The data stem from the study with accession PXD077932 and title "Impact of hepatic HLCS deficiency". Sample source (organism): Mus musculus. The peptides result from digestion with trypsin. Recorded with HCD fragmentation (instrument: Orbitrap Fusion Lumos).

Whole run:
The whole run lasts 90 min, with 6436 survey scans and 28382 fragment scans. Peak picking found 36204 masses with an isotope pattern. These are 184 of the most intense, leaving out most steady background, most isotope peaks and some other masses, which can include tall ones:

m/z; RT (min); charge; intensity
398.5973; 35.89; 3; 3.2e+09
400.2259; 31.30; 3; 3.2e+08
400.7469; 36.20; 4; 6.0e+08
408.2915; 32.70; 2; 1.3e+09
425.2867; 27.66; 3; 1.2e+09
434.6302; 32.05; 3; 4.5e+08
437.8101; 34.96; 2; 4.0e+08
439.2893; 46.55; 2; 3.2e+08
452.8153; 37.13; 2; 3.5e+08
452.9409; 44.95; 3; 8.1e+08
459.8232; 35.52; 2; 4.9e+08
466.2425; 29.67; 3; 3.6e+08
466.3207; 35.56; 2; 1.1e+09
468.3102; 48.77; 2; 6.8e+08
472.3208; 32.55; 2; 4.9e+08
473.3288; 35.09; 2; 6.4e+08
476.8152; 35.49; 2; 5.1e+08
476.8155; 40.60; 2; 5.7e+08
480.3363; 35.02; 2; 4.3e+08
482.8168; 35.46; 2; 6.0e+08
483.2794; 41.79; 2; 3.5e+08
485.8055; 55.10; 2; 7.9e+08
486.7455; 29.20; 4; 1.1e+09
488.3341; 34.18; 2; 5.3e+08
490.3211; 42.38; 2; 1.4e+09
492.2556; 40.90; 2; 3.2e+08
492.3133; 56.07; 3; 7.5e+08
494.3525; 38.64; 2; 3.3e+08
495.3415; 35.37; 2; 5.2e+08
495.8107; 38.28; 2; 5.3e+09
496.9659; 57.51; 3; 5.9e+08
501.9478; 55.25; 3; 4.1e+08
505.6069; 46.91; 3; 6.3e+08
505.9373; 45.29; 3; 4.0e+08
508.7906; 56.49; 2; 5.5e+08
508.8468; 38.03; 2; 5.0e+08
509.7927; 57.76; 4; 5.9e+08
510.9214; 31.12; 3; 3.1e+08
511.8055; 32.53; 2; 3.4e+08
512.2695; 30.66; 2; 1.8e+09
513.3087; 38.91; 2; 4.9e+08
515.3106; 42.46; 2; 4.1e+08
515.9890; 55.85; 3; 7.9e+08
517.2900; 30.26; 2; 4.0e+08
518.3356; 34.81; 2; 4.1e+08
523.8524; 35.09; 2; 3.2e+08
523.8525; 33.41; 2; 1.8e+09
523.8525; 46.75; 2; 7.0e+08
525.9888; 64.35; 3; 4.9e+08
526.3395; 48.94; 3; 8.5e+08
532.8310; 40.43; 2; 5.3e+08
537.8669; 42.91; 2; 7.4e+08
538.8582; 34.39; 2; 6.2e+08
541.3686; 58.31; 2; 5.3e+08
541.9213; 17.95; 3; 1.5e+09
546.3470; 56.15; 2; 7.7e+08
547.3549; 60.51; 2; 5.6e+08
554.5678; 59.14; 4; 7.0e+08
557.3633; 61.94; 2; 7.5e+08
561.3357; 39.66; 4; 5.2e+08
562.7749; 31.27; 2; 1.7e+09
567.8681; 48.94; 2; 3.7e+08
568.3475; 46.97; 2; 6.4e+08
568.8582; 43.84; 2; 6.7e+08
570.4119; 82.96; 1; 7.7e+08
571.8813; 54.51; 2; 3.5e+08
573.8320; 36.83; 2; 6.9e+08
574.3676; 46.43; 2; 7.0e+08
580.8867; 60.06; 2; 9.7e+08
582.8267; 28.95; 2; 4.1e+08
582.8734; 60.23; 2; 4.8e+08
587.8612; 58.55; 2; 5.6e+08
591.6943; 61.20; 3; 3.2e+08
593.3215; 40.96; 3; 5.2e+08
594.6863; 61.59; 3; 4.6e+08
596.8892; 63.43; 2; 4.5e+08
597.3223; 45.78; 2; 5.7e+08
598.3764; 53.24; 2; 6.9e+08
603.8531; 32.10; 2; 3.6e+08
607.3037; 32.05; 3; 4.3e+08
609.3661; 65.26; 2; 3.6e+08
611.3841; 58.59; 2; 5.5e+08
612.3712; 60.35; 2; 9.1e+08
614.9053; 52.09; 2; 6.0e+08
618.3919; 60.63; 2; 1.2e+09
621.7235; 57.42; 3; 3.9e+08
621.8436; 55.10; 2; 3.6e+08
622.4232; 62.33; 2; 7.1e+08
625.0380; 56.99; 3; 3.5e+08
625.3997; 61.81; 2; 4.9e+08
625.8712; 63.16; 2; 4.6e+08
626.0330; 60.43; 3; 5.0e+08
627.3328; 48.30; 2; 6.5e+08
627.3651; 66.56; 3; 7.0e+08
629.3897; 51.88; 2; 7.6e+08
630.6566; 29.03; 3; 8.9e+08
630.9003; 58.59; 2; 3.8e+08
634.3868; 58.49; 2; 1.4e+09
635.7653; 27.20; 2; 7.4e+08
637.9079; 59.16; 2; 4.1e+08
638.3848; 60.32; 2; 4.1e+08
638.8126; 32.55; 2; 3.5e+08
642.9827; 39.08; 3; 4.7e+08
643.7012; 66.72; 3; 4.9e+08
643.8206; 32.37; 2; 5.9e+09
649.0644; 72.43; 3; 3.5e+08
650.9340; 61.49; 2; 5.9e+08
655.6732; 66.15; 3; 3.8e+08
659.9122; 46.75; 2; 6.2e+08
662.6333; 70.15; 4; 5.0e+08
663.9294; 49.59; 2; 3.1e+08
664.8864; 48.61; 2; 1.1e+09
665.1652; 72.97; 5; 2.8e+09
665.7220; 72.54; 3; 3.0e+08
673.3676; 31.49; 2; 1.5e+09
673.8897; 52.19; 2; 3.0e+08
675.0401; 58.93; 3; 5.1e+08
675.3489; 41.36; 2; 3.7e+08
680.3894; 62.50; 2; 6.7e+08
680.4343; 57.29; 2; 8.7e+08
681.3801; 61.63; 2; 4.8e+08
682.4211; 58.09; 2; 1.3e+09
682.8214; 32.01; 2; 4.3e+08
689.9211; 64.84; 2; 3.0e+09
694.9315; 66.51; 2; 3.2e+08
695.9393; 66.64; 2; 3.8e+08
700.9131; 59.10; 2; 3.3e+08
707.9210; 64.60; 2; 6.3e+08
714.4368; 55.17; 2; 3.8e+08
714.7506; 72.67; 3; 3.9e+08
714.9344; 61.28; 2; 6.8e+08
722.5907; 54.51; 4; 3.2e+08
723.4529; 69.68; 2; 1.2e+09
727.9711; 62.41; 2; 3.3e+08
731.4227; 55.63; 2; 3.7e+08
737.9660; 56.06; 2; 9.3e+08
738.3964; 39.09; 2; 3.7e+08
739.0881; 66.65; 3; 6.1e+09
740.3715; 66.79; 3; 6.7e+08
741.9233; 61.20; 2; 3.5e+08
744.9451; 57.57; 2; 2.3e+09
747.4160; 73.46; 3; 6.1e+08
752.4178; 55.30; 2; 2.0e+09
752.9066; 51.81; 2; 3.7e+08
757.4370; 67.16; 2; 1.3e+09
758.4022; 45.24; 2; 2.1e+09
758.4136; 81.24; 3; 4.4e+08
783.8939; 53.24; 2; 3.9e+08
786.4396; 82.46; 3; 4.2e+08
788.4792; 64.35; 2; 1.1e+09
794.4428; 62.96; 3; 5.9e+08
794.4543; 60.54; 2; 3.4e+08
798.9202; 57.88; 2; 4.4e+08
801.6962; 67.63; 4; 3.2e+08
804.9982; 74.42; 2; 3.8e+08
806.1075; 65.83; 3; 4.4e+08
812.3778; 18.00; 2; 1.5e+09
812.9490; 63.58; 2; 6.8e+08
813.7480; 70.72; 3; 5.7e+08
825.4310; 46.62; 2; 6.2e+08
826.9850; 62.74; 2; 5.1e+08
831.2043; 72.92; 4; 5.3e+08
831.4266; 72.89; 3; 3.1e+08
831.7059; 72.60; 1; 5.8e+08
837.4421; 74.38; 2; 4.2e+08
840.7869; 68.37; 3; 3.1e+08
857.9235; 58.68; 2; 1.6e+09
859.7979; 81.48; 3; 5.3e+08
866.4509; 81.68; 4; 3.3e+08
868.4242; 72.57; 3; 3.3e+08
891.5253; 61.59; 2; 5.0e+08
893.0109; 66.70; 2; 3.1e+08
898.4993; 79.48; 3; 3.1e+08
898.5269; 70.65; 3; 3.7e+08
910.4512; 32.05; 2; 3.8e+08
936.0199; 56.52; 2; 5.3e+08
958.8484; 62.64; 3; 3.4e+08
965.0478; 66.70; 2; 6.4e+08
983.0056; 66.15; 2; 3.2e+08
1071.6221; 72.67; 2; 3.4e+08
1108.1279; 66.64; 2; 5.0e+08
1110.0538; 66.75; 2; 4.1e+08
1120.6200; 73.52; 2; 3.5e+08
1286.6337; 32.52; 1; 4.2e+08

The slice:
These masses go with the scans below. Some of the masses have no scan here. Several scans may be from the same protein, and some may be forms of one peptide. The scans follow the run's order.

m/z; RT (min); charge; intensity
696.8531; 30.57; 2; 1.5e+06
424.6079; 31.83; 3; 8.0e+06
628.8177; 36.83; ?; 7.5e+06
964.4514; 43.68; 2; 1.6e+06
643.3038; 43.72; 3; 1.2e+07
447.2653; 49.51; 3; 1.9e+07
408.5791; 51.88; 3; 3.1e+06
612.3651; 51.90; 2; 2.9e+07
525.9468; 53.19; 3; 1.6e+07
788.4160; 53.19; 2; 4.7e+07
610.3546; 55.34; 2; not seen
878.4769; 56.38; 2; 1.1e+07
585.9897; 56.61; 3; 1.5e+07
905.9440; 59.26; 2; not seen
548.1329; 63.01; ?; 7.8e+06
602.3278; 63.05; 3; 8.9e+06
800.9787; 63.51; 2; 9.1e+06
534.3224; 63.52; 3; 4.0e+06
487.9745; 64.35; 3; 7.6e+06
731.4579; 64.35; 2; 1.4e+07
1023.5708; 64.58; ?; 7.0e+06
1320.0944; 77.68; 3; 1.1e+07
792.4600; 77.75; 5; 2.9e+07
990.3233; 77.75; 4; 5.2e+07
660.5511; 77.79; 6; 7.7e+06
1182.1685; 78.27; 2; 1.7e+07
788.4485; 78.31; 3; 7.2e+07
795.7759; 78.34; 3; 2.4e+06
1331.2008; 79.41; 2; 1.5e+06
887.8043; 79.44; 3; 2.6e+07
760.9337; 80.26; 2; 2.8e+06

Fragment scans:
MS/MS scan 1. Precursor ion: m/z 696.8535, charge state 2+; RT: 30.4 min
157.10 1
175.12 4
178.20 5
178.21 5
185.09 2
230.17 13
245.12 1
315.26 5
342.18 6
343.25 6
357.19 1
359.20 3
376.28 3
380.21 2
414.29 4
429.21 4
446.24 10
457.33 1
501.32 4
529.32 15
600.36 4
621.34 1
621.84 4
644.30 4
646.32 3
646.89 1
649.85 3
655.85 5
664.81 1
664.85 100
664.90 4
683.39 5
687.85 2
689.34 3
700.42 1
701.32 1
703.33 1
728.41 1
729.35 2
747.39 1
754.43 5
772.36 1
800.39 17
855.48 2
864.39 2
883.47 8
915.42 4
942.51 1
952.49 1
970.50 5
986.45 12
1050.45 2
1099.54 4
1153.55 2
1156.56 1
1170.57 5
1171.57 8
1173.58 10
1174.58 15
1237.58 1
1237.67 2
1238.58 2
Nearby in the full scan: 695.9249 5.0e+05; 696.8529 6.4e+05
Candidate: [TMT6plex]-LADAM[Oxidation]AESPSR
Estimated probability: 99%
Protein: BCAS3 microtubule associated cell migration factor (Bcas3, F6VJ09)
Assigned peaks: 175.12: y1, 359.20: y3, 446.24: y4, 646.32: y6, 864.39: y8, 1050.45: y10, 343.25: b1, 414.29: b2, 529.32: b3, 600.36: b4, 747.39: b5, 245.12: y2-17, 342.18: y3-17, 429.21: y4-17, 729.35: y7-64, 800.39: y8-64, 915.42: y9-64, 986.45: y10-64, 683.39: b5-64, 754.43: b6-64, 883.47: b7-64, 970.50: b8-64, 315.26: a1, 501.32: a3, 664.85: precursor-64^2, 687.85: precursor-18^2, 230.17: tag ion

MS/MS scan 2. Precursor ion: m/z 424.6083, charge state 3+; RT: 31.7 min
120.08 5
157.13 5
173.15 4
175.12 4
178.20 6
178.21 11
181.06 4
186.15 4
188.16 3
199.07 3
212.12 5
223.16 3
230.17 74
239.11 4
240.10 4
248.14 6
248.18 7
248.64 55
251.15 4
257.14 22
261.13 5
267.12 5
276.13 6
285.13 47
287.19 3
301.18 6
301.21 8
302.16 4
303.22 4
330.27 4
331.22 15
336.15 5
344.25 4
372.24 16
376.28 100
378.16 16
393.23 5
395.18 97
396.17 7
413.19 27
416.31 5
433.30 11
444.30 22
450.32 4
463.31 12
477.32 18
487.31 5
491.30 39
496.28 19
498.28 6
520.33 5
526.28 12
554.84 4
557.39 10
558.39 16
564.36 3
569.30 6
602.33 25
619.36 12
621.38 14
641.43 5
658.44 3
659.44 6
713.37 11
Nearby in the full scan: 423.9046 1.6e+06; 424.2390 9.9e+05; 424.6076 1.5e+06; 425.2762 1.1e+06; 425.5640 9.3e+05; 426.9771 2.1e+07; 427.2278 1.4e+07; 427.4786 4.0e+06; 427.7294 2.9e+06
Candidate: [TMT6plex]-TLITHTK[TMT6plex]
Estimated probability: 80%
Protein: Beta-glucuronidase (Gusb, P12265), if the peptide is right
Assigned peaks: 376.28: y1, 477.32: y2, 331.22: b1, 444.30: b2, 557.39: b3, 658.44: b4, 303.22: a1, 416.31: a2, 230.17: tag ion

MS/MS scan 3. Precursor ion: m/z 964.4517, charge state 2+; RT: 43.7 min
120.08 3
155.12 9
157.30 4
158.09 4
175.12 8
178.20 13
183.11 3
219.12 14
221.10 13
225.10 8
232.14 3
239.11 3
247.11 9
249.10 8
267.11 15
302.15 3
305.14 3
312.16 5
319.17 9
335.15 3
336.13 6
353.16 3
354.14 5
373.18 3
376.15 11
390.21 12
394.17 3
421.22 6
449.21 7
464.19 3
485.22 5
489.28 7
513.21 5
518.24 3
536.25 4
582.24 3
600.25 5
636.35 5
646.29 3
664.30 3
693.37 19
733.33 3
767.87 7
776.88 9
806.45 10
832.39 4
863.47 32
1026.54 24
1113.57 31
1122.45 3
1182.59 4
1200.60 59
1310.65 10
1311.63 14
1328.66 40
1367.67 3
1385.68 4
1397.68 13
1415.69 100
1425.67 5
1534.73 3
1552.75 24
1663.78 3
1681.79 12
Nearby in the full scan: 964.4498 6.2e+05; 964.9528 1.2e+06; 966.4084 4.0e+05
Candidate: M[Oxidation]VEHSQSSYGLGFVASGR
Estimated probability: 99%
Protein: Acyl-coenzyme A synthetase ACSM5, mitochondrial (Acsm5, Q8BGA8)
Assigned peaks: 175.12: y1, 232.14: y2, 319.17: y3, 390.21: y4, 489.28: y5, 636.35: y6, 693.37: y7, 806.45: y8, 863.47: y9, 1026.54: y10, 1113.57: y11, 1200.60: y12, 1328.66: y13, 1415.69: y14, 1552.75: y15, 776.88: y15^2, 1681.79: y16, 247.11: b2, 376.15: b3, 513.21: b4, 600.25: b5, 1122.45: b10, 158.09: y1-17, 302.15: y3-17, 373.18: y4-17, 1182.59: y12-18, 1310.65: y13-18, 1311.63: y13-17, 1397.68: y14-18, 1534.73: y15-18, 767.87: y15-18^2, 1663.78: y16-18, 832.39: y16-18^2, 183.11: b2-64, 312.16: b3-64, 449.21: b4-64, 536.25: b5-64, 582.24: b5-18, 664.30: b6-64, 219.12: a2, 485.22: a4, 225.10: internal HS, 239.11: internal EH-28, 249.10: internal EH-18, 267.11: internal EH, 335.15: internal HSQ-18, 336.13: internal EHS-18, 353.16: internal HSQ, 354.14: internal EHS, 120.08: Imm-F

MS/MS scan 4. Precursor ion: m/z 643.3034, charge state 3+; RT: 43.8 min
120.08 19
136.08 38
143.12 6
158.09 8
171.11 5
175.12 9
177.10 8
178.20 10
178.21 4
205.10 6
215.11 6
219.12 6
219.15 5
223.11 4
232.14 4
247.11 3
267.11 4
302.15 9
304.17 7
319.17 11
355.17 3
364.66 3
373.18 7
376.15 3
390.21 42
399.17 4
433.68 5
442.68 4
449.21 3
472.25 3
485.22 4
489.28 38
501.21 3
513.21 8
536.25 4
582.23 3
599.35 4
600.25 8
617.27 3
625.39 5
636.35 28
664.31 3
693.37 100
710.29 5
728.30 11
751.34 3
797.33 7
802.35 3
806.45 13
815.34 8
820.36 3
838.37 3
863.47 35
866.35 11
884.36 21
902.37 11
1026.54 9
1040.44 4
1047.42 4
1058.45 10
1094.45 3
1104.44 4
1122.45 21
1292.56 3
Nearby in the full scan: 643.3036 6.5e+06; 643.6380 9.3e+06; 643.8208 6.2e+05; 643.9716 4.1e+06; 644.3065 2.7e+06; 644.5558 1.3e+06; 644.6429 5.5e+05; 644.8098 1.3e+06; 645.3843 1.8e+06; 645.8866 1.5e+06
Same neutral mass as scan 3, at another charge and at about the same time. The peaks in common include scan 3's y3, y4, y5, y6, y7, y8, y9 and y10.
Candidate: M[Oxidation]VEHSQSSYGLGFVASGR
Estimated probability: 99%
Protein: Acyl-coenzyme A synthetase ACSM5, mitochondrial (Acsm5, Q8BGA8)
Assigned peaks: 175.12: y1, 232.14: y2, 319.17: y3, 390.21: y4, 489.28: y5, 636.35: y6, 693.37: y7, 806.45: y8, 863.47: y9, 1026.54: y10, 247.11: b2, 376.15: b3, 513.21: b4, 600.25: b5, 728.30: b6, 364.66: b6^2, 815.34: b7, 902.37: b8, 1122.45: b10, 1292.56: b12, 158.09: y1-17, 215.11: y2-17, 302.15: y3-17, 373.18: y4-17, 472.25: y5-17, 449.21: b4-64, 536.25: b5-64, 582.23: b5-18, 664.31: b6-64, 710.29: b6-18, 751.34: b7-64, 797.33: b7-18, 399.17: b7-18^2, 838.37: b8-64, 884.36: b8-18, 442.68: b8-18^2, 1047.42: b9-18, 1058.45: b10-64, 1104.44: b10-18, 219.12: a2, 485.22: a4, 1094.45: a10, 143.12: internal GL-28, 171.11: internal GL, 177.10: internal GF-28, 205.10: internal GF, 267.11: internal EH, 304.17: internal GFV, 120.08: Imm-F, 136.08: Imm-Y

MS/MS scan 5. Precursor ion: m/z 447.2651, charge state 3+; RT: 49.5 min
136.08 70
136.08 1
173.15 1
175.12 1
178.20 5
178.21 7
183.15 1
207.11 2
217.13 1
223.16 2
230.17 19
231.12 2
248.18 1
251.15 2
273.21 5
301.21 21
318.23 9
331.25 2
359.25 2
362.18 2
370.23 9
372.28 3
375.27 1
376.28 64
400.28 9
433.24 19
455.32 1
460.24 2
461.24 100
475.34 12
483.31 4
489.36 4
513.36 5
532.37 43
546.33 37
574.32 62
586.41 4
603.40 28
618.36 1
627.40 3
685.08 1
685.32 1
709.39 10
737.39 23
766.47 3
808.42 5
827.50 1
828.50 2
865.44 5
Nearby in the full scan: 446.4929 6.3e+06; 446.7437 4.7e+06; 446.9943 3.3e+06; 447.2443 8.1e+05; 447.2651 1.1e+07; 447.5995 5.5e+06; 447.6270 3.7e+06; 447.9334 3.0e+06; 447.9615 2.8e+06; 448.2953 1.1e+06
Candidate: [TMT6plex]-AC[Carbamidomethyl]LYAGVK[TMT6plex]
Estimated probability: 99%
Protein: Glutamine synthetase (Glul, P15105)
Assigned peaks: 376.28: y1, 475.34: y2, 532.37: y3, 603.40: y4, 766.47: y5, 301.21: b1, 461.24: b2, 574.32: b3, 737.39: b4, 808.42: b5, 865.44: b6, 359.25: y1-17, 273.21: a1, 433.24: a2, 546.33: a3, 709.39: a4, 136.08: Imm-Y, 230.17: tag ion

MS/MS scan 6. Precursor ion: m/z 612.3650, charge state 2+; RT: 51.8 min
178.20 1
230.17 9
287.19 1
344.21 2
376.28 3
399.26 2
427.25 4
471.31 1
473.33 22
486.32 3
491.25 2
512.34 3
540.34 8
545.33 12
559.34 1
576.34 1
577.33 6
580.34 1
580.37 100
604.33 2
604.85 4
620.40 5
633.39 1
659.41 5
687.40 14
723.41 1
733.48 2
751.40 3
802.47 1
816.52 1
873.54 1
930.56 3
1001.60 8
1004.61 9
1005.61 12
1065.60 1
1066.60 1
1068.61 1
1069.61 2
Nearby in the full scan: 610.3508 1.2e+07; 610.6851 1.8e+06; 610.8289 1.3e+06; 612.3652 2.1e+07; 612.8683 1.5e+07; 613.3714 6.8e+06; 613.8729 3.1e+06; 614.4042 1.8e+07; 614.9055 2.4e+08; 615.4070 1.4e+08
Candidate: [TMT6plex]-GGM[Oxidation]LFPK[TMT6plex]
Estimated probability: 99%
Protein: Beta-glucuronidase (Gusb, P12265)
Assigned peaks: 376.28: y1, 473.33: y2, 620.40: y3, 733.48: y4, 287.19: b1, 344.21: b2, 491.25: b3, 604.33: b4, 751.40: b5, 816.52: y5-64, 873.54: y6-64, 427.25: b3-64, 540.34: b4-64, 687.40: b5-64, 576.34: a4, 723.41: a5, 580.37: precursor-64^2, 230.17: tag ion

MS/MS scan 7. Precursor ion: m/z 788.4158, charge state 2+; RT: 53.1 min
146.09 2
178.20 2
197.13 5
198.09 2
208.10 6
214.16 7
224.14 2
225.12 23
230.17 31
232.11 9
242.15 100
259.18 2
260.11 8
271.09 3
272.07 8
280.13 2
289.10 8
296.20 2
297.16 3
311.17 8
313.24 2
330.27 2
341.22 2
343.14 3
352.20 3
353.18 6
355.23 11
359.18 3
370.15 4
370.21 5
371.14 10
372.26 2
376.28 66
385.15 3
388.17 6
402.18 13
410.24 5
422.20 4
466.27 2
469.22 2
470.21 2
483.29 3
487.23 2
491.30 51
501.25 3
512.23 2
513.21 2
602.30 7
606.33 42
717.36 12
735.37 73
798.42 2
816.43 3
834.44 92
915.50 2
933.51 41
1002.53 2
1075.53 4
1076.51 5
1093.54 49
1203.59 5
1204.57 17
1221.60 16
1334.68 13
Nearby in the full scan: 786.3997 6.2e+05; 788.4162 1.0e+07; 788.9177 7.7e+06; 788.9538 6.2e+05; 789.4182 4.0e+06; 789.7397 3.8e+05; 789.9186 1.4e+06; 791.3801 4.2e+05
Candidate: LQIQC[Carbamidomethyl]VVEDDK[TMT6plex]
Estimated probability: 99%
Protein: Elongation factor 1-delta (Eef1d, P57776) (or a close relative)
Assigned peaks: 376.28: y1, 491.30: y2, 606.33: y3, 735.37: y4, 834.44: y5, 933.51: y6, 1093.54: y7, 1221.60: y8, 1334.68: y9, 242.15: b2, 355.23: b3, 483.29: b4, 717.36: y4-18, 816.43: y5-18, 915.50: y6-18, 1075.53: y7-18, 1076.51: y7-17, 1203.59: y8-18, 1204.57: y8-17, 602.30: y8-18^2, 224.14: b2-18, 225.12: b2-17, 466.27: b4-17, 214.16: a2, 232.11: internal C[Carbamidomethyl]V-28, 260.11: internal C[Carbamidomethyl]V, 289.10: internal QC[Carbamidomethyl], 359.18: internal C[Carbamidomethyl]VV, 370.21: internal QIQ, 388.17: internal QC[Carbamidomethyl]V, 402.18: internal IQC[Carbamidomethyl], 487.23: internal QC[Carbamidomethyl]VV, 501.25: internal IQC[Carbamidomethyl]V, 230.17: tag ion

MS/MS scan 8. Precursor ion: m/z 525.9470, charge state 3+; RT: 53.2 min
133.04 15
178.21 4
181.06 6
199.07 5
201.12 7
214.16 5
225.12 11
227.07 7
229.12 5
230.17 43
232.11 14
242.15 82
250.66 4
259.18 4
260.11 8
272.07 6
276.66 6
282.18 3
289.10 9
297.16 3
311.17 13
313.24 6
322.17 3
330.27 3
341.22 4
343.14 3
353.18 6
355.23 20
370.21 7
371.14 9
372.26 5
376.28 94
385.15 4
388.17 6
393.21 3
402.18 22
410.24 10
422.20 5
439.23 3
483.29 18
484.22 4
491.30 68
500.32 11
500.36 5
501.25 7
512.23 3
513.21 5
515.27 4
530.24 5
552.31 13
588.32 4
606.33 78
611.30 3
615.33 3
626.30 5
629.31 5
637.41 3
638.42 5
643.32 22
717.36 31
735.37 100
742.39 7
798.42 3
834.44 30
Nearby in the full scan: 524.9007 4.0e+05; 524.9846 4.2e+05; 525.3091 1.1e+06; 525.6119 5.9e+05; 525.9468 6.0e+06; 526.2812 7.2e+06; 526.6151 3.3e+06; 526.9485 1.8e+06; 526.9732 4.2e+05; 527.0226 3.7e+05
Same neutral mass as scan 7, in a different charge state and at about the same time. The peaks in common include scan 7's b2, b3, b4, y1, y2, y3, y4 and y5.
Candidate: LQIQC[Carbamidomethyl]VVEDDK[TMT6plex]
Estimated probability: 99%
Protein: Elongation factor 1-delta (Eef1d, P57776) (or a close relative)
Assigned peaks: 376.28: y1, 491.30: y2, 606.33: y3, 735.37: y4, 834.44: y5, 611.30: y8^2, 242.15: b2, 355.23: b3, 483.29: b4, 643.32: b5, 742.39: b6, 588.32: y3-18, 717.36: y4-18, 225.12: b2-17, 626.30: b5-17, 214.16: a2, 615.33: a5, 201.12: internal VE-28, 229.12: internal VE, 232.11: internal C[Carbamidomethyl]V-28, 260.11: internal C[Carbamidomethyl]V, 289.10: internal QC[Carbamidomethyl], 370.21: internal QIQ, 388.17: internal QC[Carbamidomethyl]V, 402.18: internal IQC[Carbamidomethyl], 501.25: internal IQC[Carbamidomethyl]V, 530.24: internal QIQC[Carbamidomethyl], 133.04: Imm-C(cam), 230.17: tag ion

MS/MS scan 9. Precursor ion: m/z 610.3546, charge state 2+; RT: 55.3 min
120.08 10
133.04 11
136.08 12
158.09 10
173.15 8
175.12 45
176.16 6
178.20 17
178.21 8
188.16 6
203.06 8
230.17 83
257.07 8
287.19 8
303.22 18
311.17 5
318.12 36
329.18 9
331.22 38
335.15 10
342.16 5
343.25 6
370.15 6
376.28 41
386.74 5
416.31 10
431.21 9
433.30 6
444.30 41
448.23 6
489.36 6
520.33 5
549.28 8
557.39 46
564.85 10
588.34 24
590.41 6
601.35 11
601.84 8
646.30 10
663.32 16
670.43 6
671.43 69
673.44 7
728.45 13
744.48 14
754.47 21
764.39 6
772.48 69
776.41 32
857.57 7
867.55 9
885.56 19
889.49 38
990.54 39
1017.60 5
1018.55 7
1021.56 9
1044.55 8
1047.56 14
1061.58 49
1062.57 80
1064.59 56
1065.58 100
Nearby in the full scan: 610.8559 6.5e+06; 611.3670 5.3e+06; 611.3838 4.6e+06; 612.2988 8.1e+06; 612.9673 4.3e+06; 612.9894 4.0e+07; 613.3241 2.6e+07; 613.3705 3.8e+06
Candidate: [TMT6plex]-TILNTLC[Carbamidomethyl]R
Estimated probability: 99%
Protein: Acyl-coenzyme A synthetase ACSM5, mitochondrial (Acsm5, Q8BGA8)
Assigned peaks: 175.12: y1, 335.15: y2, 448.23: y3, 549.28: y4, 663.32: y5, 776.41: y6, 889.49: y7, 331.22: b1, 444.30: b2, 557.39: b3, 671.43: b4, 772.48: b5, 885.56: b6, 158.09: y1-17, 318.12: y2-17, 431.21: y3-17, 646.30: y5-17, 754.47: b5-18, 867.55: b6-18, 303.22: a1, 416.31: a2, 744.48: a5, 857.57: a6, 601.35: precursor-18^2, 601.84: precursor-17^2, 311.17: internal LNT-18, 329.18: internal LNT, 133.04: Imm-C(cam), 230.17: tag ion

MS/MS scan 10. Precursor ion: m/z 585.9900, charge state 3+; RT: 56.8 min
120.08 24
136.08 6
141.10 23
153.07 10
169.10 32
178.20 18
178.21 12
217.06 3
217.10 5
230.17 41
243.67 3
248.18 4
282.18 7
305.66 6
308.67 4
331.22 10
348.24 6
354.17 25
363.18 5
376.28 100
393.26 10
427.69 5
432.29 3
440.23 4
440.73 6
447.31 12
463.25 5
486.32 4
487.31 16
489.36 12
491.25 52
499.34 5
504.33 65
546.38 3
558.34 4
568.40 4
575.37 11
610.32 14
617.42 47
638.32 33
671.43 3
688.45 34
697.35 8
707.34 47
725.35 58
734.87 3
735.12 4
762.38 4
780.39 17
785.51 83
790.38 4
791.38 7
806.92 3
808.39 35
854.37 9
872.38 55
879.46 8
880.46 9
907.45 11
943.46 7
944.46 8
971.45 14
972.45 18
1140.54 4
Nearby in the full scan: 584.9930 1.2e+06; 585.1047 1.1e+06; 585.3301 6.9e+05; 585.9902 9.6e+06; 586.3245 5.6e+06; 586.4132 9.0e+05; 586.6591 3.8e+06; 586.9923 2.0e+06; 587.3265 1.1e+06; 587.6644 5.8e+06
Candidate: [TMT6plex]-TC[Carbamidomethyl]FSM[Oxidation]VPALQK[TMT6plex]
Estimated probability: 99%
Protein: Isochorismatase domain-containing protein 2A (Isoc2a, P85094)
Assigned peaks: 376.28: y1, 504.33: y2, 617.42: y3, 688.45: y4, 785.51: y5, 393.26: y5^2, 331.22: b1, 491.25: b2, 638.32: b3, 725.35: b4, 872.38: b5, 971.45: b6, 486.32: y2-18, 487.31: y2-17, 671.43: y4-17, 707.34: b4-18, 808.39: b5-64, 854.37: b5-18, 907.45: b6-64, 463.25: a2, 610.32: a3, 697.35: a4, 943.46: a6, 141.10: internal PA-28, 169.10: internal PA, 282.18: internal PAL, 120.08: Imm-F, 230.17: tag ion

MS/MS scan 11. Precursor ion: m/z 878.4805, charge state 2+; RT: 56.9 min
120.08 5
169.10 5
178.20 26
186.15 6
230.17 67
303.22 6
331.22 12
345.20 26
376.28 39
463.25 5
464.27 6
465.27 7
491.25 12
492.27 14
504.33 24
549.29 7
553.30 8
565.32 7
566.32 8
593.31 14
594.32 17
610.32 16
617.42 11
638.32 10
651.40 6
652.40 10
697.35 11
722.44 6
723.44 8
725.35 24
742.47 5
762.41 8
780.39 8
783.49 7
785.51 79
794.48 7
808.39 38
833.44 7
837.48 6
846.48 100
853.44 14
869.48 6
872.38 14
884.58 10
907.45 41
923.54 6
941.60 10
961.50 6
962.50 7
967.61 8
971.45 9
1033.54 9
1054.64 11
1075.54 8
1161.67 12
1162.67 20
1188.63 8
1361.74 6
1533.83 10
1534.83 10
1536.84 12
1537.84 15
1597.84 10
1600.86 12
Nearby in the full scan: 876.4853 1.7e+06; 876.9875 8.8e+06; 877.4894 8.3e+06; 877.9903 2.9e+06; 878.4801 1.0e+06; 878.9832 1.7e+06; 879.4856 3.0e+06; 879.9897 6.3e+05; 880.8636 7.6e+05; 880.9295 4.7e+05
Same neutral mass as scan 10, in a different charge state and at about the same time. The peaks in common include scan 10's b3, b4, b5, b6, y1, y2, y3 and y5.
Candidate: [TMT6plex]-TC[Carbamidomethyl]FSM[Oxidation]VPALQK[TMT6plex]
Estimated probability: 99%
Protein: Isochorismatase domain-containing protein 2A (Isoc2a, P85094)
Assigned peaks: 376.28: y1, 504.33: y2, 617.42: y3, 785.51: y5, 884.58: y6, 331.22: b1, 491.25: b2, 638.32: b3, 725.35: b4, 872.38: b5, 971.45: b6, 967.61: y7-64, 1054.64: y8-64, 1361.74: y10-64, 808.39: b5-64, 907.45: b6-64, 1075.54: b8-64, 1188.63: b9-64, 303.22: a1, 463.25: a2, 610.32: a3, 697.35: a4, 846.48: precursor-64^2, 869.48: precursor-18^2, 120.08: Imm-F, 230.17: tag ion

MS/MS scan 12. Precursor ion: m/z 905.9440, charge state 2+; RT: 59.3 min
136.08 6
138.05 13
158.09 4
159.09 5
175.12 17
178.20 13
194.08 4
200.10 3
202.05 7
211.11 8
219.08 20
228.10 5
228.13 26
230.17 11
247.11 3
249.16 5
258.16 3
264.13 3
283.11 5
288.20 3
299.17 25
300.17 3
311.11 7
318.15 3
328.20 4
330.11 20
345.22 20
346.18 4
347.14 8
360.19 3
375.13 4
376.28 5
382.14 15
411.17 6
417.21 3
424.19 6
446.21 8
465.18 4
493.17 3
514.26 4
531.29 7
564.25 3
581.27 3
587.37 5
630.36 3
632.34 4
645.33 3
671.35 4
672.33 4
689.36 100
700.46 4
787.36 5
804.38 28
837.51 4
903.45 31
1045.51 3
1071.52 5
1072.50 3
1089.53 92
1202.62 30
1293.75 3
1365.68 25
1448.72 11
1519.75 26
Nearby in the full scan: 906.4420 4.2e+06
Candidate: VQAM[Oxidation]YIWVDGTGEGLR
Estimated probability: 99%
Protein: Glutamine synthetase (Glul, P15105)
Assigned peaks: 175.12: y1, 288.20: y2, 345.22: y3, 531.29: y5, 632.34: y6, 689.36: y7, 804.38: y8, 903.45: y9, 1089.53: y10, 1202.62: y11, 1365.68: y12, 228.13: b2, 299.17: b3, 446.21: b4, 158.09: y1-17, 328.20: y3-17, 514.26: y5-17, 671.35: y7-18, 672.33: y7-17, 787.36: y8-17, 1071.52: y10-18, 1072.50: y10-17, 1448.72: y13-64, 1519.75: y14-64, 211.11: b2-17, 200.10: internal QA, 219.08: internal AM[Oxidation], 283.11: internal M[Oxidation]Y-28, 300.17: internal IW, 311.11: internal M[Oxidation]Y, 347.14: internal QAM[Oxidation], 382.14: internal AM[Oxidation]Y, 424.19: internal M[Oxidation]YI, 136.08: Imm-Y, 159.09: Imm-W

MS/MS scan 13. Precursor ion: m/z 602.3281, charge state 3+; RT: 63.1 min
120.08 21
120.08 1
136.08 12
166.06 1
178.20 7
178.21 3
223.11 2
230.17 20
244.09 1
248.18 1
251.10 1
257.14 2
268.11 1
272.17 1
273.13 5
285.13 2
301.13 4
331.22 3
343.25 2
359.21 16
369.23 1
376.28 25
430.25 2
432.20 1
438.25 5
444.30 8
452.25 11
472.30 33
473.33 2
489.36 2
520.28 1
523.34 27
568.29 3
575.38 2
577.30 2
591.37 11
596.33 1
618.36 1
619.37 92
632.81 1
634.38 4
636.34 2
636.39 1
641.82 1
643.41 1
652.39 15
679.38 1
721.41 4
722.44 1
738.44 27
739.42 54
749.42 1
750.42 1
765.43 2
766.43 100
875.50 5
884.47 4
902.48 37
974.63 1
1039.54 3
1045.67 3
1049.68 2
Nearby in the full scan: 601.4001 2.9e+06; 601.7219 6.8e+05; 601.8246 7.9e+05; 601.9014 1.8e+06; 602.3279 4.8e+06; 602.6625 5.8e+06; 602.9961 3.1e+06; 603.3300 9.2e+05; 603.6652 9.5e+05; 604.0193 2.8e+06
Candidate: [TMT6plex]-EIFFHYSEFK[TMT6plex]
Estimated probability: 99%
Protein: Cold shock domain-containing protein E1 (Csde1, Q91W50)
Assigned peaks: 376.28: y1, 523.34: y2, 652.39: y3, 739.42: y4, 902.48: y5, 1039.54: y6, 520.28: y6^2, 359.21: b1, 472.30: b2, 619.37: b3, 766.43: b4, 452.25: b5^2, 577.30: b7^2, 641.82: b8^2, 634.38: y3-18, 721.41: y4-18, 884.47: y5-18, 568.29: b7-18^2, 632.81: b8-18^2, 331.22: a1, 444.30: a2, 591.37: a3, 738.44: a4, 596.33: precursor-18^3, 223.11: internal YS-28, 251.10: internal YS, 257.14: internal FH-28, 273.13: internal HY-28, 285.13: internal FH, 301.13: internal HY, 432.20: internal FFH, 120.08: Imm-F, 136.08: Imm-Y, 230.17: tag ion

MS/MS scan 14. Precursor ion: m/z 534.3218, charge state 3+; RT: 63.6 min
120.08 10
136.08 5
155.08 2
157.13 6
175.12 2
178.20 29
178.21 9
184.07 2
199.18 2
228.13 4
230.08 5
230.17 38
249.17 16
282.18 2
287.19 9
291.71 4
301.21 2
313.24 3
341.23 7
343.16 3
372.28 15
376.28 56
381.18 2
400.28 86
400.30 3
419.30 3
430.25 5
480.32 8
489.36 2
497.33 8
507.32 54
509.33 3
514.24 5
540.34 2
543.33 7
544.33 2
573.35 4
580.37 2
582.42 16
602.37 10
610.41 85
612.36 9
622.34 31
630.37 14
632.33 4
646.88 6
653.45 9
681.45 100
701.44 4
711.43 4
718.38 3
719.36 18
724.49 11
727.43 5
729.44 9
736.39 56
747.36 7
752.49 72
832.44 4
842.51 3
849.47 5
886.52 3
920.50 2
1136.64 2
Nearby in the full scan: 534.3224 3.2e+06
Candidate: [TMT6plex]-GLPIAAINDMK[TMT6plex]
Estimated probability: 99%
Protein: Mitochondrial pyruvate carrier 1 (Mpc1, P63030)
Assigned peaks: 376.28: y1, 507.32: y2, 622.34: y3, 736.39: y4, 849.47: y5, 920.50: y6, 287.19: b1, 400.28: b2, 497.33: b3, 610.41: b4, 681.45: b5, 752.49: b6, 718.38: y4-18, 719.36: y4-17, 832.44: y5-17, 372.28: a2, 582.42: a4, 653.45: a5, 724.49: a6, 228.13: internal IN, 230.08: internal ND, 282.18: internal PIA, 343.16: internal IND, 230.17: tag ion

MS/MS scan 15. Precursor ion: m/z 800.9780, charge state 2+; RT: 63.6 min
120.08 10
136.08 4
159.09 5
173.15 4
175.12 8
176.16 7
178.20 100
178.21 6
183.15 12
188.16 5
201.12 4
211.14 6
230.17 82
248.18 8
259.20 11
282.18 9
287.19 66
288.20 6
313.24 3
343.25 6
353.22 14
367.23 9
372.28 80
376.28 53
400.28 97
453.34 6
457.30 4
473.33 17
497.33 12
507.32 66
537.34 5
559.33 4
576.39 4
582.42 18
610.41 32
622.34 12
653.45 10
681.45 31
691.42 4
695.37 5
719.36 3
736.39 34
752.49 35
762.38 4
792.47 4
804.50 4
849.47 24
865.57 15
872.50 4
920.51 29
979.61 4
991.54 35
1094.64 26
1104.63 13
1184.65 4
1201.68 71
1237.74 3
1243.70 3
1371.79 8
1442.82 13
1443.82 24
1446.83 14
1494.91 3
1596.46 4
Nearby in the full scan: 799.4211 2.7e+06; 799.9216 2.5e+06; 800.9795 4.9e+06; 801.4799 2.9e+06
The same neutral mass as scan 14, at another charge and at about the same time. Shared peaks include that scan's b5, b6, y1, y2, y3, y4, y5 and y6.
Candidate: [TMT6plex]-GLPIAAINDMK[TMT6plex]
Estimated probability: 99%
Protein: Mitochondrial pyruvate carrier 1 (Mpc1, P63030)
Assigned peaks: 376.28: y1, 507.32: y2, 622.34: y3, 736.39: y4, 849.47: y5, 920.51: y6, 991.54: y7, 1104.63: y8, 1201.68: y9, 287.19: b1, 400.28: b2, 497.33: b3, 610.41: b4, 681.45: b5, 752.49: b6, 865.57: b7, 979.61: b8, 1094.64: b9, 719.36: y4-17, 1184.65: y9-17, 259.20: a1, 372.28: a2, 582.42: a4, 653.45: a5, 792.47: precursor-17^2, 183.15: internal LP-28, 211.14: internal LP, 282.18: internal PIA, 353.22: internal PIAA, 230.17: tag ion

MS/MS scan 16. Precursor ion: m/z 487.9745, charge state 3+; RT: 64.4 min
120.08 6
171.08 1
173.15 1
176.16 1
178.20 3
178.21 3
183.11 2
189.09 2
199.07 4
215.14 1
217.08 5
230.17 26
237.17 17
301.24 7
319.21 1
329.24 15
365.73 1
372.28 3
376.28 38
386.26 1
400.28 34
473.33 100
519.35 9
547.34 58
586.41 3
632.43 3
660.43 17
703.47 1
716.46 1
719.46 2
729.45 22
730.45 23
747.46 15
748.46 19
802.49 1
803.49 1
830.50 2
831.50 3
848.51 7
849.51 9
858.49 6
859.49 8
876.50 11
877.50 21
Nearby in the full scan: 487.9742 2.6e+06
Candidate: [TMT6plex]-VAFISELPK[TMT6plex]
Estimated probability: 99%
Protein: Acyl-coenzyme A synthetase ACSM5, mitochondrial (Acsm5, Q8BGA8)
Assigned peaks: 376.28: y1, 473.33: y2, 237.17: y2^2, 586.41: y3, 802.49: y5, 329.24: b1, 400.28: b2, 547.34: b3, 660.43: b4, 747.46: b5, 876.50: b6, 729.45: b5-18, 858.49: b6-18, 301.24: a1, 372.28: a2, 519.35: a3, 632.43: a4, 719.46: a5, 848.51: a6, 189.09: internal SE-28, 199.07: internal SE-18, 217.08: internal SE, 120.08: Imm-F, 230.17: tag ion

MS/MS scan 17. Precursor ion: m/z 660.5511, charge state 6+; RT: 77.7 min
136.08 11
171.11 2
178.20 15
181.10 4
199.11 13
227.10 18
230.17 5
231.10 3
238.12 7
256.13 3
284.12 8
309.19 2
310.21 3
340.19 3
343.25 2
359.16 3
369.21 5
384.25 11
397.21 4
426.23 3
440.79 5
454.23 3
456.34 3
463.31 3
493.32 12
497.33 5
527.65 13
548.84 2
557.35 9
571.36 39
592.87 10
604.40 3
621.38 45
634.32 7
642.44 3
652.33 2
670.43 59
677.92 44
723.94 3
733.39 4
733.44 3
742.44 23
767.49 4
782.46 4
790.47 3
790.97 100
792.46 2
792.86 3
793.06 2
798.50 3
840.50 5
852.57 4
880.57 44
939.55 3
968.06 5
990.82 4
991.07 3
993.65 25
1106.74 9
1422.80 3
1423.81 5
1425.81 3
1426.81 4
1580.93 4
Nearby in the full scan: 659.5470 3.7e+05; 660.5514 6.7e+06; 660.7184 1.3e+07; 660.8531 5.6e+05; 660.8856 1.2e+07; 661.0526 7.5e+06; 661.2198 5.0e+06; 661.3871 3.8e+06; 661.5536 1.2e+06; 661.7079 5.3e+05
Candidate: [TMT6plex]-LLDVPILLTEQYPEGLGPTVPELGAQGIRPVSK[TMT6plex]
Estimated probability: 99%
Protein: Isochorismatase domain-containing protein 2A (Isoc2a, P85094)
Assigned peaks: 463.31: y2, 310.21: y6^3, 493.32: y7^2, 557.35: y8^2, 592.87: y9^2, 621.38: y10^2, 677.92: y11^2, 742.44: y12^2, 1580.93: y13, 790.97: y13^2, 527.65: y13^3, 840.50: y14^2, 939.55: y16^2, 968.06: y17^2, 343.25: b1, 456.34: b2, 571.36: b3, 670.43: b4, 767.49: b5, 880.57: b6, 993.65: b7, 1106.74: b8, 798.50: y5-17, 548.84: y8-17^2, 733.44: y12-18^2, 782.46: y13-17^2, 642.44: a4, 852.57: a6, 792.46: precursor^5, 171.11: internal GL, 181.10: internal PT-18, 199.11: internal PT, 227.10: internal PE, 231.10: internal TE, 238.12: internal GPT-18, 256.13: internal GPT, 284.12: internal PEG, 340.19: internal PEL, 359.16: internal TEQ, 369.21: internal LGPT, 397.21: internal PEGL, 454.23: internal PEGLG, 136.08: Imm-Y, 230.17: tag ion

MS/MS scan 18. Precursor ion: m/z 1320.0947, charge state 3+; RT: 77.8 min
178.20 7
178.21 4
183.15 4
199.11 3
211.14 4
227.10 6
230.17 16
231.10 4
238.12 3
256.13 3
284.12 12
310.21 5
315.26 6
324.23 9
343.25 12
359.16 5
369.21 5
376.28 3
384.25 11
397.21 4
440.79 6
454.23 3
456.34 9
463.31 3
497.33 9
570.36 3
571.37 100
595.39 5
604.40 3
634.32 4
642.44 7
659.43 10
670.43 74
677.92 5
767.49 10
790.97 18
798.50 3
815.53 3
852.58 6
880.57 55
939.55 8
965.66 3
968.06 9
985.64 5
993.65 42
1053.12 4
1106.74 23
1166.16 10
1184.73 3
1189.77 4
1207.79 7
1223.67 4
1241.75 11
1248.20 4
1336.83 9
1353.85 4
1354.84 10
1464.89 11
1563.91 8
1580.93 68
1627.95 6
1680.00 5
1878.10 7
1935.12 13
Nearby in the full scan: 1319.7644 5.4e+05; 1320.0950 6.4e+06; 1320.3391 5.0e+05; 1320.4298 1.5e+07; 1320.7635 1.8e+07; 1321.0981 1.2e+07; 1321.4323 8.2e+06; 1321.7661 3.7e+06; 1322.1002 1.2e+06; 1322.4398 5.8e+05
Same neutral mass as scan 17, in a different charge state and at about the same time. Recurring here: scan 17's b7, b8, y2, y11^2, y13, y13^2, y16^2 and y17^2.
Candidate: [TMT6plex]-LLDVPILLTEQYPEGLGPTVPELGAQGIRPVSK[TMT6plex]
Estimated probability: 99%
Protein: Isochorismatase domain-containing protein 2A (Isoc2a, P85094)
Assigned peaks: 376.28: y1, 463.31: y2, 659.43: y4, 815.53: y5, 985.64: y7, 1184.73: y9, 1241.75: y10, 1354.84: y11, 677.92: y11^2, 1580.93: y13, 790.97: y13^2, 1680.00: y14, 1878.10: y16, 939.55: y16^2, 1935.12: y17, 968.06: y17^2, 1053.12: y19^2, 1166.16: y21^2, 343.25: b1, 456.34: b2, 571.37: b3, 670.43: b4, 767.49: b5, 880.57: b6, 993.65: b7, 1106.74: b8, 1207.79: b9, 1336.83: b10, 1464.89: b11, 1627.95: b12, 798.50: y5-17, 1563.91: y13-17, 1189.77: b9-18, 315.26: a1, 642.44: a4, 852.58: a6, 965.66: a7, 183.15: internal PI-28, 199.11: internal PT, 211.14: internal PI, 227.10: internal PE, 231.10: internal TE, 238.12: internal GPT-18, 256.13: internal GPT, 284.12: internal PEG, 310.21: internal VPI, 324.23: internal PIL, 359.16: internal TEQ, 369.21: internal LGPT, 397.21: internal PEGL, 454.23: internal PEGLG, 230.17: tag ion

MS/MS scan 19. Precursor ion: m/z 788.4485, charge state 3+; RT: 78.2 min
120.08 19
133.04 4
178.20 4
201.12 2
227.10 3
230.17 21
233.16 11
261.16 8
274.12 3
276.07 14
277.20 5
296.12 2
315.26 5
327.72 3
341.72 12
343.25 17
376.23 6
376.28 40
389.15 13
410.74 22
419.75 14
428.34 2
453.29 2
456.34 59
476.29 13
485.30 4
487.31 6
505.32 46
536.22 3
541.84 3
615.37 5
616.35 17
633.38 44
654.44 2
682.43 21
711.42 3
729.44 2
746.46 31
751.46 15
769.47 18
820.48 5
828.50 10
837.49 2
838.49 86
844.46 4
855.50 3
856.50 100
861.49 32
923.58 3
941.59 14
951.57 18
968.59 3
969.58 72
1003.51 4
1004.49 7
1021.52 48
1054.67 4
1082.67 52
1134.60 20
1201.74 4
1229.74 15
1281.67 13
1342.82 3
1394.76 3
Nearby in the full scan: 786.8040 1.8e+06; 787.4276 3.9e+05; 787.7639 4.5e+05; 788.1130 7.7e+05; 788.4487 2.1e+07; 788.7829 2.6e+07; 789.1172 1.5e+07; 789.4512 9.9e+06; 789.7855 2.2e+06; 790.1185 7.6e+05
Candidate: [TMT6plex]-ILPESSILFLC[Carbamidomethyl]DLQEK[TMT6plex]
Estimated probability: 99%
Protein: Isochorismatase domain-containing protein 2A (Isoc2a, P85094)
Assigned peaks: 376.28: y1, 505.32: y2, 633.38: y3, 746.46: y4, 861.49: y5, 1021.52: y6, 1134.60: y7, 1281.67: y8, 1394.76: y9, 343.25: b1, 456.34: b2, 682.43: b4, 769.47: b5, 856.50: b6, 969.58: b7, 1082.67: b8, 1229.74: b9, 1342.82: b10, 487.31: y2-18, 615.37: y3-18, 616.35: y3-17, 729.44: y4-17, 844.46: y5-17, 1003.51: y6-18, 1004.49: y6-17, 751.46: b5-18, 838.49: b6-18, 951.57: b7-18, 315.26: a1, 428.34: a2, 654.44: a4, 828.50: a6, 941.59: a7, 1054.67: a8, 1201.74: a9, 201.12: internal SI, 227.10: internal PE, 233.16: internal LF-28, 261.16: internal LF, 274.12: internal LC[Carbamidomethyl], 276.07: internal C[Carbamidomethyl]D, 389.15: internal LC[Carbamidomethyl]D, 536.22: internal FLC[Carbamidomethyl]D, 120.08: Imm-F, 133.04: Imm-C(cam), 230.17: tag ion

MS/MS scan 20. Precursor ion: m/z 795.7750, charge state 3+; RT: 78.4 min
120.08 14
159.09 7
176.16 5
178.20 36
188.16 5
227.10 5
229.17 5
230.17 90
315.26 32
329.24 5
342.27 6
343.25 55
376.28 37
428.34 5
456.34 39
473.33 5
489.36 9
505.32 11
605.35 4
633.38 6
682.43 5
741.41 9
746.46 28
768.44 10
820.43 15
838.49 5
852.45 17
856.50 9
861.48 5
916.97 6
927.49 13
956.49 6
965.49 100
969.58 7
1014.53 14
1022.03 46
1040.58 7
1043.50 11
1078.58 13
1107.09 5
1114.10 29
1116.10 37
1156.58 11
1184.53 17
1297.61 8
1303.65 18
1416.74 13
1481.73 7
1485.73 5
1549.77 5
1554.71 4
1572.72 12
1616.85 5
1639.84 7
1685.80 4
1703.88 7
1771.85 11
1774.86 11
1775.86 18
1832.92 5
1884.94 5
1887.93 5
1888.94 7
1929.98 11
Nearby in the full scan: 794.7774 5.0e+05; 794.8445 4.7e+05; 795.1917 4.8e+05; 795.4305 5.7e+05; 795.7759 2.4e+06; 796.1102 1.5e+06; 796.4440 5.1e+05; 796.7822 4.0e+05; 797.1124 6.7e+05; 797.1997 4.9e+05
Relative to scan 19, this peptide measures about 21.98 Da heavier. Shared peaks include that scan's b2, b4, b6, b7, y1, y2, y3 and y4. Shifted by that mass: scan 19's y6 to 1043.50, y7 to 1156.58, y8 to 1303.65, y9 to 1416.74.
Candidate: [TMT6plex]-ILPESSILFLC[Carbamidomethyl]DLQEK[TMT6plex] and a sodium ion in place of a proton (+21.982 Da), position not fixed by the fragments
Estimated probability: 90%
Protein: Isochorismatase domain-containing protein 2A (Isoc2a, P85094)
Assigned peaks: 376.28: y1, 505.32: y2, 633.38: y3, 746.46: y4, 1043.50: y6, 1156.58: y7, 1303.65: y8, 1416.74: y9, 1616.85: y11, 1703.88: y12, 852.45: y12^2, 1832.92: y13, 916.97: y13^2, 1929.98: y14, 965.49: y14^2, 1022.03: y15^2, 343.25: b1, 456.34: b2, 682.43: b4, 856.50: b6, 969.58: b7, 956.49: y14-18^2, 838.49: b6-18, 315.26: a1, 428.34: a2, 227.10: internal PE, 120.08: Imm-F, 230.17: tag ion

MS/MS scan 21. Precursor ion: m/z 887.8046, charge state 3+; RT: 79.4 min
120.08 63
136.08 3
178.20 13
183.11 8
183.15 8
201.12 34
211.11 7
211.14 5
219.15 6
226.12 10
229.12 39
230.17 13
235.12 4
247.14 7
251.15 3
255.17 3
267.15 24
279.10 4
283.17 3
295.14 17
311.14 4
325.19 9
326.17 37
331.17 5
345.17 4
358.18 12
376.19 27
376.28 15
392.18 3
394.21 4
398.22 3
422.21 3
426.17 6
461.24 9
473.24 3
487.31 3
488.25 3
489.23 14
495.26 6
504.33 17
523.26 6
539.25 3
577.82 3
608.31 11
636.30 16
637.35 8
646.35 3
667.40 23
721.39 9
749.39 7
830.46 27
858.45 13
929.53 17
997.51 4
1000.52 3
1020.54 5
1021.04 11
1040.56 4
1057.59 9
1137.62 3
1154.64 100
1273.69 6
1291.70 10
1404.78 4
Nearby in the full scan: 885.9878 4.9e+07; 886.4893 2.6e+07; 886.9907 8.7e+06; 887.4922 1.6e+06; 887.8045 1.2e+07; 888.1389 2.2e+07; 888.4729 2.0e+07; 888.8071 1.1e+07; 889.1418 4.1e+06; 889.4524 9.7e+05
Candidate: EVFFVPLDYFLHPQVYYQK[TMT6plex]
Estimated probability: 99%
Protein: Peroxisomal coenzyme A diphosphatase NUDT7 (Nudt7, Q99P30)
Assigned peaks: 376.28: y1, 504.33: y2, 667.40: y3, 830.46: y4, 929.53: y5, 1057.59: y6, 1154.64: y7, 577.82: y7^2, 1291.70: y8, 646.35: y8^2, 1404.78: y9, 1020.54: y14^2, 229.12: b2, 376.19: b3, 523.26: b4, 487.31: y2-17, 1040.56: y6-17, 1137.62: y7-17, 211.11: b2-18, 358.18: b3-18, 201.12: a2, 495.26: a4, 183.15: internal PL-28, 211.14: internal PL, 219.15: internal VF-28, 226.12: internal PQ, 235.12: internal HP, 247.14: internal VF, 251.15: internal LH, 267.15: internal FF-28, 279.10: internal DY, 295.14: internal FF, 311.14: internal YF, 325.19: internal PQV, 326.17: internal PLD, 392.18: internal LDY, 394.21: internal VFF, 398.22: internal FLH, 426.17: internal DYF, 488.25: internal PQVY, 489.23: internal PLDY, 539.25: internal LDYF, 636.30: internal PLDYF, 749.39: internal PLDYFL, 120.08: Imm-F, 136.08: Imm-Y, 230.17: tag ion, 1021.04: y14^2 isotope

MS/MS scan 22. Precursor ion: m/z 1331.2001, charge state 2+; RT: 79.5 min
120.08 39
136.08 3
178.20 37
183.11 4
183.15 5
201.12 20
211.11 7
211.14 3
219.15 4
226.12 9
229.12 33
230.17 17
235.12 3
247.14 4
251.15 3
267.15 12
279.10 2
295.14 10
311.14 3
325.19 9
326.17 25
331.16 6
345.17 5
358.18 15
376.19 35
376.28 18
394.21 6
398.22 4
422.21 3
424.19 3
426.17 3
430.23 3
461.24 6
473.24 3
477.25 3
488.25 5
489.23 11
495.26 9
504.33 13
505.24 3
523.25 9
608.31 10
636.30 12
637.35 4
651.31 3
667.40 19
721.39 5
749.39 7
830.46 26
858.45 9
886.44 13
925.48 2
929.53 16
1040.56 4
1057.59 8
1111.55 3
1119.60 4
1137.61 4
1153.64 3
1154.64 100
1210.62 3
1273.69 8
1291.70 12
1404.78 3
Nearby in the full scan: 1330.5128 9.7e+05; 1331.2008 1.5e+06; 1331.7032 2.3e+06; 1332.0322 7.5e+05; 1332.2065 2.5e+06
Same neutral mass as scan 21, in a different charge state and at about the same time. Shared peaks include scan 21's y2, y3, y4, y5, y6, y7, y8 and y9.
Candidate: EVFFVPLDYFLHPQVYYQK[TMT6plex]
Estimated probability: 99%
Protein: Peroxisomal coenzyme A diphosphatase NUDT7 (Nudt7, Q99P30)
Assigned peaks: 376.28: y1, 504.33: y2, 667.40: y3, 830.46: y4, 929.53: y5, 1057.59: y6, 1154.64: y7, 1291.70: y8, 1404.78: y9, 229.12: b2, 376.19: b3, 523.25: b4, 1040.56: y6-17, 1137.61: y7-17, 211.11: b2-18, 358.18: b3-18, 505.24: b4-18, 201.12: a2, 495.26: a4, 183.15: internal PL-28, 211.14: internal PL, 219.15: internal VF-28, 226.12: internal PQ, 235.12: internal HP, 247.14: internal VF, 251.15: internal LH, 267.15: internal FF-28, 279.10: internal DY, 295.14: internal FF, 311.14: internal YF, 325.19: internal PQV, 326.17: internal PLD, 394.21: internal VFF, 398.22: internal FLH, 426.17: internal DYF, 488.25: internal PQVY, 489.23: internal PLDY, 636.30: internal PLDYF, 651.31: internal PQVYY, 749.39: internal PLDYFL, 120.08: Imm-F, 136.08: Imm-Y, 230.17: tag ion

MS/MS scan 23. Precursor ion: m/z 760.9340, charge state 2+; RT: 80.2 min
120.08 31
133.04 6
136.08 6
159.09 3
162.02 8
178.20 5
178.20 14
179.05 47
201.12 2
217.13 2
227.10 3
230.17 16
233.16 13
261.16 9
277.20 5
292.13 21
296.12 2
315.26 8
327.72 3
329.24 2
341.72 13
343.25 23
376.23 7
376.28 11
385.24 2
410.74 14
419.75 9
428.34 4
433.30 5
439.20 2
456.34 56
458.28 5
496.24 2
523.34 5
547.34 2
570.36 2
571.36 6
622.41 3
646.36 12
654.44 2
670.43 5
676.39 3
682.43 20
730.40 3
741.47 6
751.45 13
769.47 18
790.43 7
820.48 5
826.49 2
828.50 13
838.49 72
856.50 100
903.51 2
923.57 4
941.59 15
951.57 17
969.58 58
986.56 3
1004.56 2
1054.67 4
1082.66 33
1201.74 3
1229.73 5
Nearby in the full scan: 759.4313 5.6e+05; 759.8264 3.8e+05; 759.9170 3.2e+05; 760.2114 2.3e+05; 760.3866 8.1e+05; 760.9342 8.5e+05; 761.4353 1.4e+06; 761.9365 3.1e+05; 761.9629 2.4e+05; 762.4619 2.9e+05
Compared with scan 19, the neutral mass is about 842.47 Da lighter. Shared peaks include scan 19's b1, b2, b4, b5, b6, b7, b8 and b9. Moved by the same mass: scan 19's y6 to 179.05 (y1 here), y7 to 292.13 (y2 here), y8 to 439.20 (y3 here).
Candidate: [TMT6plex]-ILPESSILFLC[Carbamidomethyl]
Estimated probability: 99%
Protein: Isochorismatase domain-containing protein 2A (Isoc2a, P85094)
Assigned peaks: 179.05: y1, 292.13: y2, 439.20: y3, 343.25: b1, 456.34: b2, 682.43: b4, 769.47: b5, 856.50: b6, 969.58: b7, 1082.66: b8, 1229.73: b9, 751.45: b5-18, 838.49: b6-18, 951.57: b7-18, 315.26: a1, 428.34: a2, 654.44: a4, 741.47: a5, 828.50: a6, 941.59: a7, 1054.67: a8, 1201.74: a9, 201.12: internal SI, 227.10: internal PE, 233.16: internal LF-28, 261.16: internal LF, 120.08: Imm-F, 133.04: Imm-C(cam), 230.17: tag ion

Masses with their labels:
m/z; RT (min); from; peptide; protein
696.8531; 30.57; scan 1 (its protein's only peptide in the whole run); [TMT6plex]-LADAM[Oxidation]AESPSR; Bcas3 (rests on one peptide)
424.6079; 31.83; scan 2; [TMT6plex]-TLITHTK[TMT6plex] (uncertain); Gusb, if the peptide is right
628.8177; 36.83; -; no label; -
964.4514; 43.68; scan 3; M[Oxidation]VEHSQSSYGLGFVASGR; Acsm5
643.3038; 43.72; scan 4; M[Oxidation]VEHSQSSYGLGFVASGR; Acsm5
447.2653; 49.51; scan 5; [TMT6plex]-AC[Carbamidomethyl]LYAGVK[TMT6plex]; Glul
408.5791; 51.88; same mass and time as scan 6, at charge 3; [TMT6plex]-GGM[Oxidation]LFPK[TMT6plex]; Gusb
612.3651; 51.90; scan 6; [TMT6plex]-GGM[Oxidation]LFPK[TMT6plex]; Gusb
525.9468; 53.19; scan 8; LQIQC[Carbamidomethyl]VVEDDK[TMT6plex]; Eef1d (or a close relative)
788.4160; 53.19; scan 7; LQIQC[Carbamidomethyl]VVEDDK[TMT6plex]; Eef1d (or a close relative)
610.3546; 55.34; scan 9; [TMT6plex]-TILNTLC[Carbamidomethyl]R; Acsm5
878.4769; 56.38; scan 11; [TMT6plex]-TC[Carbamidomethyl]FSM[Oxidation]VPALQK[TMT6plex]; Isoc2a
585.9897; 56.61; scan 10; [TMT6plex]-TC[Carbamidomethyl]FSM[Oxidation]VPALQK[TMT6plex]; Isoc2a
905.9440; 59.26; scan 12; VQAM[Oxidation]YIWVDGTGEGLR; Glul
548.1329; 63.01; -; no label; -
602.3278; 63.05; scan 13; [TMT6plex]-EIFFHYSEFK[TMT6plex]; Csde1
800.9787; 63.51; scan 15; [TMT6plex]-GLPIAAINDMK[TMT6plex]; Mpc1
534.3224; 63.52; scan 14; [TMT6plex]-GLPIAAINDMK[TMT6plex]; Mpc1
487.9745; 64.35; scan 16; [TMT6plex]-VAFISELPK[TMT6plex]; Acsm5
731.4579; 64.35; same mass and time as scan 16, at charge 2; [TMT6plex]-VAFISELPK[TMT6plex]; Acsm5
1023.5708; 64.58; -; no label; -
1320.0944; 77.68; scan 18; [TMT6plex]-LLDVPILLTEQYPEGLGPTVPELGAQGIRPVSK[TMT6plex]; Isoc2a
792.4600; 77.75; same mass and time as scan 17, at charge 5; [TMT6plex]-LLDVPILLTEQYPEGLGPTVPELGAQGIRPVSK[TMT6plex]; Isoc2a
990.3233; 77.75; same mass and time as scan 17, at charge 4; [TMT6plex]-LLDVPILLTEQYPEGLGPTVPELGAQGIRPVSK[TMT6plex]; Isoc2a
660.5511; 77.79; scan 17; [TMT6plex]-LLDVPILLTEQYPEGLGPTVPELGAQGIRPVSK[TMT6plex]; Isoc2a
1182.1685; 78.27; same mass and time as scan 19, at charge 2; [TMT6plex]-ILPESSILFLC[Carbamidomethyl]DLQEK[TMT6plex]; Isoc2a
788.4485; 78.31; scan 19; [TMT6plex]-ILPESSILFLC[Carbamidomethyl]DLQEK[TMT6plex]; Isoc2a
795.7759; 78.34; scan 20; [TMT6plex]-ILPESSILFLC[Carbamidomethyl]DLQEK[TMT6plex] plus a sodium ion in place of a proton (+21.982 Da), site not determined; Isoc2a
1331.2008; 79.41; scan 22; EVFFVPLDYFLHPQVYYQK[TMT6plex]; Nudt7
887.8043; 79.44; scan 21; EVFFVPLDYFLHPQVYYQK[TMT6plex]; Nudt7
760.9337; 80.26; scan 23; [TMT6plex]-ILPESSILFLC[Carbamidomethyl]; Isoc2a

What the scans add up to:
- Scans 3, 4, 9 and 16: 3 peptides of Acyl-coenzyme A synthetase ACSM5, mitochondrial (Acsm5, Q8BGA8). These scans cover residues 238-255, 303-310 and 552-560 of its 578 residues.
- Scans 5 and 12: 2 peptides of Glutamine synthetase (Glul, P15105). These scans cover residues 26-41 and 182-189 of its 373 residues.
- Scans 10, 11, 17, 18, 19, 20 and 23: 4 peptides of Isochorismatase domain-containing protein 2A (Isoc2a, P85094). These scans cover residues 11-26 and 50-93 of its 206 residues.